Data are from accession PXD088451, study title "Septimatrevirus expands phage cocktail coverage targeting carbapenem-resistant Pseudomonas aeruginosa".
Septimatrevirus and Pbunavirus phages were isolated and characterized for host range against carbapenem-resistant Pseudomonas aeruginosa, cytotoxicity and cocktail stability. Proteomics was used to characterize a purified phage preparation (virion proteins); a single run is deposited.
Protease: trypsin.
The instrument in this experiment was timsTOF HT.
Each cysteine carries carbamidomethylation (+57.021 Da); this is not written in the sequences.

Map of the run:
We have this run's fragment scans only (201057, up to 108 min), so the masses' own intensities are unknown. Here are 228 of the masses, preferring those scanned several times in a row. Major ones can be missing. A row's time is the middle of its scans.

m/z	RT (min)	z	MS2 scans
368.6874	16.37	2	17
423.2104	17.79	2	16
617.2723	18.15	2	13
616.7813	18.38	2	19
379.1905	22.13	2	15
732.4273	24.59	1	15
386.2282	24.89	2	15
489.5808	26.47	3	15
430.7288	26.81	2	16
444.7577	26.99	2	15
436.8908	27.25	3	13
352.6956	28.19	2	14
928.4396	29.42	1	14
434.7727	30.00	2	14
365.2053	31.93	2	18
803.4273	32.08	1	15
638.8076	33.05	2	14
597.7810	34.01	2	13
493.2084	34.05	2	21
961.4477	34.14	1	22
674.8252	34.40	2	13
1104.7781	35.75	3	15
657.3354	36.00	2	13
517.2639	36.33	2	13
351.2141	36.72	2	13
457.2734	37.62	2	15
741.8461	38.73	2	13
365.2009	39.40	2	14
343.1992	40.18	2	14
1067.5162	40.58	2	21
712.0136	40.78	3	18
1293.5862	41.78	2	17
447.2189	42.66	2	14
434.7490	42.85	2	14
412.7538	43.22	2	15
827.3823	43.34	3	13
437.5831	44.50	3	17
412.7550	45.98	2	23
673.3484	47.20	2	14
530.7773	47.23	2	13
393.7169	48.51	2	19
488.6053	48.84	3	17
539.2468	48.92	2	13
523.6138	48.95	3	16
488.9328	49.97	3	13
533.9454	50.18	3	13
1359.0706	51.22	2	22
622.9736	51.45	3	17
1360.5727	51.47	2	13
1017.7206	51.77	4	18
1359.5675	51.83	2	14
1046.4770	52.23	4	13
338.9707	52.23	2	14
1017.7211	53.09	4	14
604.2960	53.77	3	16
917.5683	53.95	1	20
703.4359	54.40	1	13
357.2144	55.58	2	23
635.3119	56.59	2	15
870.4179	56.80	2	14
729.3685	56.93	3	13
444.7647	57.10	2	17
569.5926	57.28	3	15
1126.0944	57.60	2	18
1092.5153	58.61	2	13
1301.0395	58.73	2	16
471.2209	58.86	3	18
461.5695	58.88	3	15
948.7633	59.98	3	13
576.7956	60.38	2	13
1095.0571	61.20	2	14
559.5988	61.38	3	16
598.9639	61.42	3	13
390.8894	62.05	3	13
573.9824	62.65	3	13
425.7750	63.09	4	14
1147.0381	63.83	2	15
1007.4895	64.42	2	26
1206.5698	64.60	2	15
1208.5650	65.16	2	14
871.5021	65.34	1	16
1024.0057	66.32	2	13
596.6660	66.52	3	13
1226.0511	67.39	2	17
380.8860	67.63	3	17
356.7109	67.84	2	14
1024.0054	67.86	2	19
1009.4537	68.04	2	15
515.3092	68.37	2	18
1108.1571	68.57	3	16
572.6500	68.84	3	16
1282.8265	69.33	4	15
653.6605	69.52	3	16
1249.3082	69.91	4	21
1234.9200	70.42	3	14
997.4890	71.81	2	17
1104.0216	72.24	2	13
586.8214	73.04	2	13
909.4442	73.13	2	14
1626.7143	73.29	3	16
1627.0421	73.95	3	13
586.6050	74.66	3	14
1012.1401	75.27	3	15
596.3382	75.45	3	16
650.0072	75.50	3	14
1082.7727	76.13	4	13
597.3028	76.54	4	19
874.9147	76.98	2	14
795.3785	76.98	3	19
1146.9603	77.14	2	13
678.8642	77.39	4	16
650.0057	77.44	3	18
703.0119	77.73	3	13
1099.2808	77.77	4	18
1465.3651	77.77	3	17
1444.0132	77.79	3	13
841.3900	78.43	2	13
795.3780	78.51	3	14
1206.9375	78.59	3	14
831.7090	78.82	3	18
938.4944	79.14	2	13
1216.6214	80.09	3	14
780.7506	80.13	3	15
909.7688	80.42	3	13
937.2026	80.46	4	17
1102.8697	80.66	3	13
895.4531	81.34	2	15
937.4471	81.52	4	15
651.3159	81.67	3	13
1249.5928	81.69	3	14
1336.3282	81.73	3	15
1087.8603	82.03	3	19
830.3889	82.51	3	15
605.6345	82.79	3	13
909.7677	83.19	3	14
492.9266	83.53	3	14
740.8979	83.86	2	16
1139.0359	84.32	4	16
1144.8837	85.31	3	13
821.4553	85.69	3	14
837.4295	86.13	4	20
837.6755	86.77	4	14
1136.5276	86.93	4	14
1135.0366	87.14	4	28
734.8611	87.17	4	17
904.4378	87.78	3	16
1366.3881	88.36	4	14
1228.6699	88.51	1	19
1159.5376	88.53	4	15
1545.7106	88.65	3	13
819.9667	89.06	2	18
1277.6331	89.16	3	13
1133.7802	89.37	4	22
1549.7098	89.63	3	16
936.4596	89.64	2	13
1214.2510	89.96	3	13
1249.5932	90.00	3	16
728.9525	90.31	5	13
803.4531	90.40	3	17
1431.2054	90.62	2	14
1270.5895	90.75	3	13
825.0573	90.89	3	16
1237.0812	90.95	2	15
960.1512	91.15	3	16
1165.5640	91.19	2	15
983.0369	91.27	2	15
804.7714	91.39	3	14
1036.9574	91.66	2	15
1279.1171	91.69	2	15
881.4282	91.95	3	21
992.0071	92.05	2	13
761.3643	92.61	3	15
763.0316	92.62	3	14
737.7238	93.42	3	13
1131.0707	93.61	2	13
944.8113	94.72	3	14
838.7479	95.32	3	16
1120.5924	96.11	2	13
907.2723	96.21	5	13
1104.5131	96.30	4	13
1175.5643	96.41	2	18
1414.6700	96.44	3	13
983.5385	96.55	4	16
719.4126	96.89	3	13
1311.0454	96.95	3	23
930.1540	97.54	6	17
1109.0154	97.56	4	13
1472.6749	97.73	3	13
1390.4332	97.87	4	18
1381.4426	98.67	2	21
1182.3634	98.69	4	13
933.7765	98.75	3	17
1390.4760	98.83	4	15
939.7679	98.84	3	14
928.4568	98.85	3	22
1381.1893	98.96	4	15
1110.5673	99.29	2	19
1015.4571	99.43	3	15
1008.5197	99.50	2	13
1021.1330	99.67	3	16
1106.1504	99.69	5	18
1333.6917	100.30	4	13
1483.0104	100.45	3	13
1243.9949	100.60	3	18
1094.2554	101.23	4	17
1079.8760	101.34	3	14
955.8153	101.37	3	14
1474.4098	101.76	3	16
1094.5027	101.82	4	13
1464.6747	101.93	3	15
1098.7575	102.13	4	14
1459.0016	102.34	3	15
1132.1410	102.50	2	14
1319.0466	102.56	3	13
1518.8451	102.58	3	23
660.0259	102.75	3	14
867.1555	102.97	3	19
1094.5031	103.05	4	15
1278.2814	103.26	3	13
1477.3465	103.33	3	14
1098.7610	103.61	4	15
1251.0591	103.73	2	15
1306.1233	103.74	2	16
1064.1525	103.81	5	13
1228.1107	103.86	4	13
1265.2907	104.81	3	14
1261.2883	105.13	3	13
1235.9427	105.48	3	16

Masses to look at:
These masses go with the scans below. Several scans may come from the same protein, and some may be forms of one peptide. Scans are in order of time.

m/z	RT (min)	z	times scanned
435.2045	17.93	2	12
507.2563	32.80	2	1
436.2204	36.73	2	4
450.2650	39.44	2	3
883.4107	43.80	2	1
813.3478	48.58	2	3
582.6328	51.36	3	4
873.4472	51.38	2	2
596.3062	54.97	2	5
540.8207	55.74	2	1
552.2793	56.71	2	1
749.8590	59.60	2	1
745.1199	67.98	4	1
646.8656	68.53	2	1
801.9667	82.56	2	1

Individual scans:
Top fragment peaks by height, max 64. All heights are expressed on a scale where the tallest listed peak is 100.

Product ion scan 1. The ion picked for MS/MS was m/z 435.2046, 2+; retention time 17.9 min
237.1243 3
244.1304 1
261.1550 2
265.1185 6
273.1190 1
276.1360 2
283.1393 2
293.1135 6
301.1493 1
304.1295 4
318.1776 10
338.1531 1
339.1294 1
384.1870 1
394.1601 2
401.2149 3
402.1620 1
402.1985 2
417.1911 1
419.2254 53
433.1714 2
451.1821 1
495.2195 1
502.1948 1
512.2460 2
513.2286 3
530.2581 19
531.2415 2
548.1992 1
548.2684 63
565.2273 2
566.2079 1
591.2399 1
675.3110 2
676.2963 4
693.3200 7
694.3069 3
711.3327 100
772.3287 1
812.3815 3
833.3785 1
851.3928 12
Labelled peaks:
261.1550 → y2
318.1776 → y3
419.2254 → y4
548.2684 → y5
711.3327 → y6
812.3815 → y7
451.1821 → b4
244.1304 → y2-NH3
301.1493 → y3-NH3
401.2149 → y4-H2O
402.1985 → y4-NH3
530.2581 → y5-H2O
531.2415 → y5-NH3
693.3200 → y6-H2O
694.3069 → y6-NH3
304.1295 → b3-H2O
433.1714 → b4-H2O
591.2399 → b6-H2O
237.1243 → int(TY-CO)
265.1185 → int(TY)
273.1190 → int(TGN)
293.1135 → int(YE)
394.1601 → int(TYE)
402.1620 → int(ETGN)
Top candidate: GTYETGNK [99%]

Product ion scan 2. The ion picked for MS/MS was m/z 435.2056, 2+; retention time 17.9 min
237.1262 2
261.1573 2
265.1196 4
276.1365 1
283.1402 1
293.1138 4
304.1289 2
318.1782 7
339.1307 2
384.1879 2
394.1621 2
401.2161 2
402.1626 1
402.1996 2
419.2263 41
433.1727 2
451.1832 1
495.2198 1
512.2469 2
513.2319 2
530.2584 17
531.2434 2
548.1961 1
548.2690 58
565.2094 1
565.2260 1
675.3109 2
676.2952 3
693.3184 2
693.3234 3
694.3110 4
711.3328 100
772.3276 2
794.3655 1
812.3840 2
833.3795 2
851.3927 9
The same precursor as scan 1 and at about the same time. Shared peaks include scan 1's b4, y2, y3, y4, y5, y6 and y7.
Labelled peaks:
261.1573 → y2
318.1782 → y3
419.2263 → y4
548.2690 → y5
711.3328 → y6
812.3840 → y7
451.1832 → b4
401.2161 → y4-H2O
402.1996 → y4-NH3
530.2584 → y5-H2O
531.2434 → y5-NH3
693.3184 → y6-H2O
694.3110 → y6-NH3
794.3655 → y7-H2O
304.1289 → b3-H2O
433.1727 → b4-H2O
237.1262 → int(TY-CO)
265.1196 → int(TY)
293.1138 → int(YE)
394.1621 → int(TYE)
402.1626 → int(ETGN)
Top candidate: GTYETGNK [99%]

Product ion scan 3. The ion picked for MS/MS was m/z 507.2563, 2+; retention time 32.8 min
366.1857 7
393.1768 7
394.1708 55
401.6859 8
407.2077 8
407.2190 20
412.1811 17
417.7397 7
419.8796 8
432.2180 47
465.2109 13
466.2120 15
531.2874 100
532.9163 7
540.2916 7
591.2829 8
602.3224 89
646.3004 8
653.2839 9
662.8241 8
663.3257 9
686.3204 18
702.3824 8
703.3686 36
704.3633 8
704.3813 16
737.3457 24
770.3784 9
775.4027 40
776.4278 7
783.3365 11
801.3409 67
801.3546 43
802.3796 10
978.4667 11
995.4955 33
Labelled peaks:
432.2180 → y4
531.2874 → y5
602.3224 → y6
703.3686 → y7
412.1811 → b4
394.1708 → b4-H2O
465.2109 → b5-H2O
Top candidate: [-17.0265]-QAQTAVEGAR [90%]

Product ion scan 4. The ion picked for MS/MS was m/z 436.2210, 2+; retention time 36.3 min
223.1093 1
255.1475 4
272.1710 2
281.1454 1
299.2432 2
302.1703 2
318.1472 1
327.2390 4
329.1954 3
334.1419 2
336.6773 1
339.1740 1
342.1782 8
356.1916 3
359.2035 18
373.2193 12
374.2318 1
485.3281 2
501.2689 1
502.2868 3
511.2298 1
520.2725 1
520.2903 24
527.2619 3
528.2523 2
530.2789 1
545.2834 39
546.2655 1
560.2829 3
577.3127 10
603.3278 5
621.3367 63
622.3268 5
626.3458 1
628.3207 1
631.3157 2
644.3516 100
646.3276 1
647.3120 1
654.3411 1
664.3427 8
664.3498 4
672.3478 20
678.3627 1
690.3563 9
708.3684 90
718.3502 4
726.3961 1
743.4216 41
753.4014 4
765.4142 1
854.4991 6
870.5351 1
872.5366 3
Labelled peaks:
272.1710 → y2
373.2193 → y3
520.2903 → y4
621.3367 → y5
708.3684 → y6
255.1475 → y2-NH3
356.1916 → y3-NH3
603.3278 → y5-H2O
302.1703 → y5-H2O²⁺
690.3563 → y6-H2O
334.1419 → b3-H2O
223.1093 → a2
Top candidate: YSTFTPR [99%]
Another precursor seems to contribute: KVVWPSR, charge 2, m/z 436.26; its peaks: b3 327.2390, y3 359.2035, y4 545.2834, y5 644.3516, y6 743.4216

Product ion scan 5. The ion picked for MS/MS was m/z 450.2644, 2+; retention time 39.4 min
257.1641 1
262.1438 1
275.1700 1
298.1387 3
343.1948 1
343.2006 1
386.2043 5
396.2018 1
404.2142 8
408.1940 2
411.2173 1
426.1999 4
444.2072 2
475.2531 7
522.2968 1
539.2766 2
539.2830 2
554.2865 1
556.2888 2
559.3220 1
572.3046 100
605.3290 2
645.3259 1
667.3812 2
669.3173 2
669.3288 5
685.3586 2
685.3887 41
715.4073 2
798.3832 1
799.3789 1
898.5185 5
Labelled peaks:
275.1700 → y2
404.2142 → y3
475.2531 → y4
572.3046 → y5
685.3887 → y6
343.1948 → y6²⁺
386.2043 → y3-H2O
554.2865 → y5-H2O
667.3812 → y6-H2O
298.1387 → int(PAE)
426.1999 → int(PAEQ)
Top candidate: TLLPAEQK [99%]

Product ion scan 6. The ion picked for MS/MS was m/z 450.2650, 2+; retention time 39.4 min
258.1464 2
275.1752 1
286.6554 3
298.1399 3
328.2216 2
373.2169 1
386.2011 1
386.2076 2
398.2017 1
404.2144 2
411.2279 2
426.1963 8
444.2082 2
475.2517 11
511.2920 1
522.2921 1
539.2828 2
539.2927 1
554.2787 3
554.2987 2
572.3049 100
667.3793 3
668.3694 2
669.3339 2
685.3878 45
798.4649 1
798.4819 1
The same precursor as scan 5 and at about the same time. Shared peaks include that scan's y3, y4, y5 and y6.
Labelled peaks:
404.2144 → y3
475.2517 → y4
572.3049 → y5
286.6554 → y5²⁺
685.3878 → y6
798.4649 → y7
328.2216 → b3
258.1464 → y2-NH3
386.2011 → y3-H2O
554.2987 → y5-H2O
667.3793 → y6-H2O
298.1399 → int(PAE)
426.1963 → int(PAEQ)
Top candidate: TLLPAEQK [99%]

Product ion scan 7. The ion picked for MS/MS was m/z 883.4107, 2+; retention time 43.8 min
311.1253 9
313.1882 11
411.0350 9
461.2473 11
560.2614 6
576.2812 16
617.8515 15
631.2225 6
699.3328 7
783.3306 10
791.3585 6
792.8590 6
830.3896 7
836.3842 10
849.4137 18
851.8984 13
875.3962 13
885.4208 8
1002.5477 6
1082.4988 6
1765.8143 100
Labelled peaks:
461.2473 → y3
576.2812 → y4
849.4137 → y7
791.3585 → y13²⁺
313.1882 → b3
1765.8143 → prec
Top candidate: AIQQAM[+15.9949]EETATDWQK [90%]

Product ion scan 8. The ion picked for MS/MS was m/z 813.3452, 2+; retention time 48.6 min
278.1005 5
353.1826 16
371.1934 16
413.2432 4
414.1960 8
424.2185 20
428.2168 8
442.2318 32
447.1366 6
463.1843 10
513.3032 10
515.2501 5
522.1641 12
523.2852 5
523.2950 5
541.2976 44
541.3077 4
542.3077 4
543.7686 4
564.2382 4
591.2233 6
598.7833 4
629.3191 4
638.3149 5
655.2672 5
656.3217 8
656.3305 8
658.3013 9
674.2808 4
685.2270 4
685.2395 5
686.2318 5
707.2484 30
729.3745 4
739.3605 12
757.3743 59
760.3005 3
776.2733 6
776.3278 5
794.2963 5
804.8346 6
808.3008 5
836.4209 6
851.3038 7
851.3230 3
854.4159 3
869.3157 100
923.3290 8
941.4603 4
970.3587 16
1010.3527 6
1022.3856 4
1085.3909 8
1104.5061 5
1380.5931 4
Labelled peaks:
278.1005 → y3
522.1641 → y5
685.2270 → y6
869.3157 → y8
970.3587 → y9
1085.3909 → y10
371.1934 → b3
442.2318 → b4
541.2976 → b5
656.3217 → b6
757.3743 → b7
854.4159 → b8
941.4603 → b9
1104.5061 → b10
851.3038 → y8-H2O
353.1826 → b3-H2O
424.2185 → b4-H2O
523.2852 → b5-H2O
638.3149 → b6-H2O
739.3605 → b7-H2O
836.4209 → b8-H2O
513.3032 → a5
729.3745 → a7
804.8346 → prec-NH3²⁺
414.1960 → int(QAVD)
447.1366 → int(DEDS)
463.1843 → int(PSYD)
707.2484 → int(PSYDED)
Top candidate: EIQAVDTPSYDEDSG [99%]

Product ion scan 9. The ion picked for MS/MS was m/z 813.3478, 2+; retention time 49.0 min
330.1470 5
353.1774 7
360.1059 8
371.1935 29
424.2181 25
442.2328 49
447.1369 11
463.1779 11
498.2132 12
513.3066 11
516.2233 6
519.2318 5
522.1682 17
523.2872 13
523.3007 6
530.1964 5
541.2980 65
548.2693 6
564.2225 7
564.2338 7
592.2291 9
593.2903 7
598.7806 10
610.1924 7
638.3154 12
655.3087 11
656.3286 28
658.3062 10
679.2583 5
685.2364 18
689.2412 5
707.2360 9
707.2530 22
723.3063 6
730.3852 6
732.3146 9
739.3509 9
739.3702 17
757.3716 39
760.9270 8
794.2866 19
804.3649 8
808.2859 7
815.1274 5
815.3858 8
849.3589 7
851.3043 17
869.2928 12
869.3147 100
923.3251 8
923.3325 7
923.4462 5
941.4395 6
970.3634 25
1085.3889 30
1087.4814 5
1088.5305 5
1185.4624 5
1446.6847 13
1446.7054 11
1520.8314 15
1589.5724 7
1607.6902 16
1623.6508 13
The same precursor as scan 8 and at about the same time. The peaks in common include that scan's b5, b6, b7, y5, y6, y8, y9 and y10.
Labelled peaks:
522.1682 → y5
685.2364 → y6
869.3147 → y8
970.3634 → y9
1085.3889 → y10
371.1935 → b3
442.2328 → b4
541.2980 → b5
656.3286 → b6
757.3716 → b7
851.3043 → y8-H2O
424.2181 → b4-H2O
523.2872 → b5-H2O
638.3154 → b6-H2O
923.4462 → b9-H2O
513.3066 → a5
360.1059 → int(DED)
447.1369 → int(DEDS)
592.2291 → int(PSYDE)
707.2530 → int(PSYDED)
Top candidate: EIQAVDTPSYDEDSG [99%]

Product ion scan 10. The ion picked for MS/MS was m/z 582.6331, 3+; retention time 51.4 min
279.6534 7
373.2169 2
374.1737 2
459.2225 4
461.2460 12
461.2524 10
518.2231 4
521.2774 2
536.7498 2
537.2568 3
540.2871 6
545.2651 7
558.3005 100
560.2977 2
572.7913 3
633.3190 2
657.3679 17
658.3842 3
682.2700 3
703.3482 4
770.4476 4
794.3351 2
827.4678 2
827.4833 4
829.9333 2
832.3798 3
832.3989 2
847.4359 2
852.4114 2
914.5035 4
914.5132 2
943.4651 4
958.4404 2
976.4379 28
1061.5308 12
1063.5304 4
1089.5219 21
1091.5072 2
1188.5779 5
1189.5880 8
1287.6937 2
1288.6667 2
Labelled peaks:
461.2460 → y5
558.3005 → y6
279.6534 → y6²⁺
657.3679 → y7
770.4476 → y8
827.4678 → y9
914.5035 → y10
1287.6937 → y13
829.9333 → y16²⁺
459.2225 → b4
703.3482 → b6
832.3798 → b7
976.4379 → b9
1089.5219 → b10
545.2651 → b10²⁺
1188.5779 → b11
540.2871 → y6-H2O
958.4404 → b9-H2O
536.7498 → b10-NH3²⁺
1061.5308 → a10
374.1737 → int(EPF)
518.2231 → int(PFESG)
1189.5880 → b11 M+1
Top candidate: SKNEPFESGIVPTGGAR [99%]

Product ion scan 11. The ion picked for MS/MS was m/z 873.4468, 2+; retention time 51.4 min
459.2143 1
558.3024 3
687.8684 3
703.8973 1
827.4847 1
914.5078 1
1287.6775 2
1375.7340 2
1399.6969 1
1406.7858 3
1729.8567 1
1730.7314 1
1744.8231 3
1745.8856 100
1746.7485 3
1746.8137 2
The same neutral mass as scan 10, at another charge and at about the same time. Shared peaks include scan 10's b4, y6, y9, y10 and y13.
Labelled peaks:
558.3024 → y6
827.4847 → y9
914.5078 → y10
1287.6775 → y13
459.2143 → b4
1399.6969 → y14-NH3
1745.8856 → prec
Top candidate: SKNEPFESGIVPTGGAR [90%]

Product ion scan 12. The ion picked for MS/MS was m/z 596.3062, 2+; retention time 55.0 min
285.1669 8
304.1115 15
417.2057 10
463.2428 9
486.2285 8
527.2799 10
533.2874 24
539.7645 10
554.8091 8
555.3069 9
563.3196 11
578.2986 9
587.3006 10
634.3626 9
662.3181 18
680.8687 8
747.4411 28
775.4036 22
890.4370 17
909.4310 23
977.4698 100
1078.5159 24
Labelled peaks:
533.2874 → y4
662.3181 → y5
775.4036 → y6
890.4370 → y7
977.4698 → y8
1078.5159 → y9
539.7645 → y9²⁺
417.2057 → b4
587.3006 → prec-H2O²⁺
304.1115 → int(TSD)
Top candidate: ITSDLEATWR [99%]

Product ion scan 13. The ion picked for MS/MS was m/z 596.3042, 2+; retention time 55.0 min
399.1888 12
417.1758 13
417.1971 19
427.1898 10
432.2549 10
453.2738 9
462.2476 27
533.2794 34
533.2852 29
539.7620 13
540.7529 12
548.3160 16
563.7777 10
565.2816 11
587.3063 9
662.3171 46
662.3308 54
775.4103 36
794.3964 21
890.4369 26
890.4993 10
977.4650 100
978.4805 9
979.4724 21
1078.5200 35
The same precursor as scan 12 and at about the same time. The peaks in common include scan 12's b4, y4, y5, y6, y7, y8, y9 and y9²⁺.
Labelled peaks:
462.2476 → y3
533.2852 → y4
662.3308 → y5
775.4103 → y6
890.4369 → y7
977.4650 → y8
1078.5200 → y9
539.7620 → y9²⁺
417.1971 → b4
399.1888 → b4-H2O
587.3063 → prec-H2O²⁺
Top candidate: ITSDLEATWR [99%]

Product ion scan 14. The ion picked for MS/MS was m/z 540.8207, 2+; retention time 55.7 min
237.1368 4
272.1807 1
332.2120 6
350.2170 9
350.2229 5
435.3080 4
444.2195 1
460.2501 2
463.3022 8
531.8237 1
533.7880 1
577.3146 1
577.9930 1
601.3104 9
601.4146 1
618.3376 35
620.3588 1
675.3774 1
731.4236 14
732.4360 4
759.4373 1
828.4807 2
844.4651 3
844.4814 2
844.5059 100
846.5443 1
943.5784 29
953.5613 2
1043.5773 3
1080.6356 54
Labelled peaks:
618.3376 → y5
731.4236 → y6
844.5059 → y7
943.5784 → y8
237.1368 → b2
350.2170 → b3
463.3022 → b4
759.4373 → b7
601.3104 → y5-NH3
332.2120 → b3-H2O
435.3080 → a4
531.8237 → prec-H2O²⁺
1080.6356 → prec
Top candidate: HVLLPQAFR [99%]

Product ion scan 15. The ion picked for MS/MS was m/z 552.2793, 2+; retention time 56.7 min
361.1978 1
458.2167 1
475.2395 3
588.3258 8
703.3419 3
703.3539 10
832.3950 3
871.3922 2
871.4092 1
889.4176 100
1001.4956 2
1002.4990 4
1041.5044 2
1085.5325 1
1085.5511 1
Labelled peaks:
361.1978 → y2
475.2395 → y3
588.3258 → y4
703.3539 → y5
832.3950 → y6
889.4176 → y7
1002.4990 → y8
458.2167 → y3-NH3
871.4092 → y7-H2O
Top candidate: TIGEDLNWR [99%]

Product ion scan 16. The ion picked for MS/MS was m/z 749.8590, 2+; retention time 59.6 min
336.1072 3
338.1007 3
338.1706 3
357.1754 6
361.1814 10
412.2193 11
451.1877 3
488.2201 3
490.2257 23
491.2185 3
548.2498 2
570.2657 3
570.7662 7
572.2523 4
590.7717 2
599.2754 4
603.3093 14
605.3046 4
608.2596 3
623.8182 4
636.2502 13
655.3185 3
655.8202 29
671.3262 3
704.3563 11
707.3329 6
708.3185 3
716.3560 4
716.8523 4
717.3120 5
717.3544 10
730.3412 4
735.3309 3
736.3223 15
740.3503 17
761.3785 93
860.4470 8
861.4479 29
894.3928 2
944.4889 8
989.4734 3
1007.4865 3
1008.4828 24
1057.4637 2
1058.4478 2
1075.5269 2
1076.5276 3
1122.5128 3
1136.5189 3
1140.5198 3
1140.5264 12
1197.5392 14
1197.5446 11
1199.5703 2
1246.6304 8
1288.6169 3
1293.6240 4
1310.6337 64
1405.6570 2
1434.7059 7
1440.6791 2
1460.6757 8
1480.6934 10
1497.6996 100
Labelled peaks: none made
Top candidate: unknown

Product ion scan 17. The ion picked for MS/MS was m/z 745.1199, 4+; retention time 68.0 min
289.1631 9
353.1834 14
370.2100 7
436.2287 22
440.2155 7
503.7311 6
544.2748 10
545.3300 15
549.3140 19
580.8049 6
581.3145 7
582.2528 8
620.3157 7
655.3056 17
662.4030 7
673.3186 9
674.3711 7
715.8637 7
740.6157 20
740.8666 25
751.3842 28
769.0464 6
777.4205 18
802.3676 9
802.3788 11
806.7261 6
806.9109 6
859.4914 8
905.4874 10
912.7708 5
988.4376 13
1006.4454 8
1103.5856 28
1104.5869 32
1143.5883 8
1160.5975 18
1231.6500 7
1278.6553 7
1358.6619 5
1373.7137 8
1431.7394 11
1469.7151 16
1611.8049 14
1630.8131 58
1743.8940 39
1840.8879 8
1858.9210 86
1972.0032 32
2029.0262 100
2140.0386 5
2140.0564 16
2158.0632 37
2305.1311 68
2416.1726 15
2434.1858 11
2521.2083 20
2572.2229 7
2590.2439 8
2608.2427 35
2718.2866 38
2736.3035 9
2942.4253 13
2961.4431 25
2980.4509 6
Labelled peaks:
545.3300 → y5
674.3711 → y6
859.4914 → y8
1373.7137 → y12
715.8637 → y13²⁺
751.3842 → y14²⁺
1630.8131 → y15
1743.8940 → y16
1858.9210 → y17
620.3157 → y17³⁺
1972.0032 → y18
2029.0262 → y19
2158.0632 → y20
2305.1311 → y21
769.0464 → y21³⁺
2434.1858 → y22
2521.2083 → y23
2608.2427 → y24
2736.3035 → y25
912.7708 → y25³⁺
370.2100 → b3
544.2748 → b5
673.3186 → b6
1006.4454 → b9
806.9109 → y15-H2O²⁺
1840.8879 → y17-H2O
2140.0564 → y20-H2O
2416.1726 → y22-H2O
2590.2439 → y24-H2O
2718.2866 → y25-H2O
353.1834 → b3-NH3
440.2155 → b4-NH3
655.3056 → b6-H2O
802.3676 → b7-H2O
988.4376 → b9-H2O
740.6157 → prec-H2O⁴⁺
740.8666 → prec-NH3⁴⁺
Top candidate: QLQSSEFEGLDLEAGHFTEGKEPTTVK [99%]

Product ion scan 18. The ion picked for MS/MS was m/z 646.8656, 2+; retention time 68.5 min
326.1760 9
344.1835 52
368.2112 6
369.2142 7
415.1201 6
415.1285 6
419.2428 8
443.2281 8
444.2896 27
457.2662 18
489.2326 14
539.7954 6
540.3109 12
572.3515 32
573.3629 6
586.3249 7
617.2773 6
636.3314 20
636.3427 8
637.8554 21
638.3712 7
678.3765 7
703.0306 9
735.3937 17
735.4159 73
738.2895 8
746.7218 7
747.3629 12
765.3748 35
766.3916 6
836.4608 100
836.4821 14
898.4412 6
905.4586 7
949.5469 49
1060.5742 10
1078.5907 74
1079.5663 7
Labelled peaks:
444.2896 → y4
572.3515 → y5
735.4159 → y6
368.2112 → y6²⁺
836.4608 → y7
949.5469 → y8
1078.5907 → y9
539.7954 → y9²⁺
344.1835 → b3
457.2662 → b4
1060.5742 → y9-H2O
637.8554 → prec-H2O²⁺
Top candidate: TIELTYQGLVR [99%]

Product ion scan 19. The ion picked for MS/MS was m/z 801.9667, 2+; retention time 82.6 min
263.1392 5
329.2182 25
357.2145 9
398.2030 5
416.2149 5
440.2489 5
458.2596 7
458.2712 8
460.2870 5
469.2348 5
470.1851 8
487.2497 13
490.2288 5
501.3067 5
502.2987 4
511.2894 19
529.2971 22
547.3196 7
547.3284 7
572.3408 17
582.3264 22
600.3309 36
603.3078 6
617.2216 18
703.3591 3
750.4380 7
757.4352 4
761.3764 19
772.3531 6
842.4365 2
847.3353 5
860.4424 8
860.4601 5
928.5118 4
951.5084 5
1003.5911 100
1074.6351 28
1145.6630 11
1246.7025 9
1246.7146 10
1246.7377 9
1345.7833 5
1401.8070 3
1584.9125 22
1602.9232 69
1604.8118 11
Labelled peaks:
460.2870 → y4
547.3196 → y5
1003.5911 → y9
502.2987 → y9²⁺
1074.6351 → y10
1145.6630 → y11
1246.7146 → y12
1345.7833 → y13
357.2145 → b4
458.2596 → b5
529.2971 → b6
600.3309 → b7
440.2489 → b5-H2O
511.2894 → b6-H2O
582.3264 → b7-H2O
329.2182 → a4
572.3408 → a7
1602.9232 → prec
Top candidate: LSGVTAAPVFISSVVR [90%]

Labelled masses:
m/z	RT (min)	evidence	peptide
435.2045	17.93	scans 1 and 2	GTYETGNK
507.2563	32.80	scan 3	[-17.0265]-QAQTAVEGAR
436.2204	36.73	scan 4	YSTFTPR
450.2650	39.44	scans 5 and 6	TLLPAEQK
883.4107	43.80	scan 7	AIQQAM[+15.9949]EETATDWQK
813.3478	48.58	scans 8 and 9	EIQAVDTPSYDEDSG
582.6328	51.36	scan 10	SKNEPFESGIVPTGGAR
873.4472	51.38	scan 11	SKNEPFESGIVPTGGAR
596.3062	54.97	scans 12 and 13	ITSDLEATWR
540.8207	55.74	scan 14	HVLLPQAFR
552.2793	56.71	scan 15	TIGEDLNWR
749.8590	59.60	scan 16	unassigned
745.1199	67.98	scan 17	QLQSSEFEGLDLEAGHFTEGKEPTTVK
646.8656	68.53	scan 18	TIELTYQGLVR
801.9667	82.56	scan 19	LSGVTAAPVFISSVVR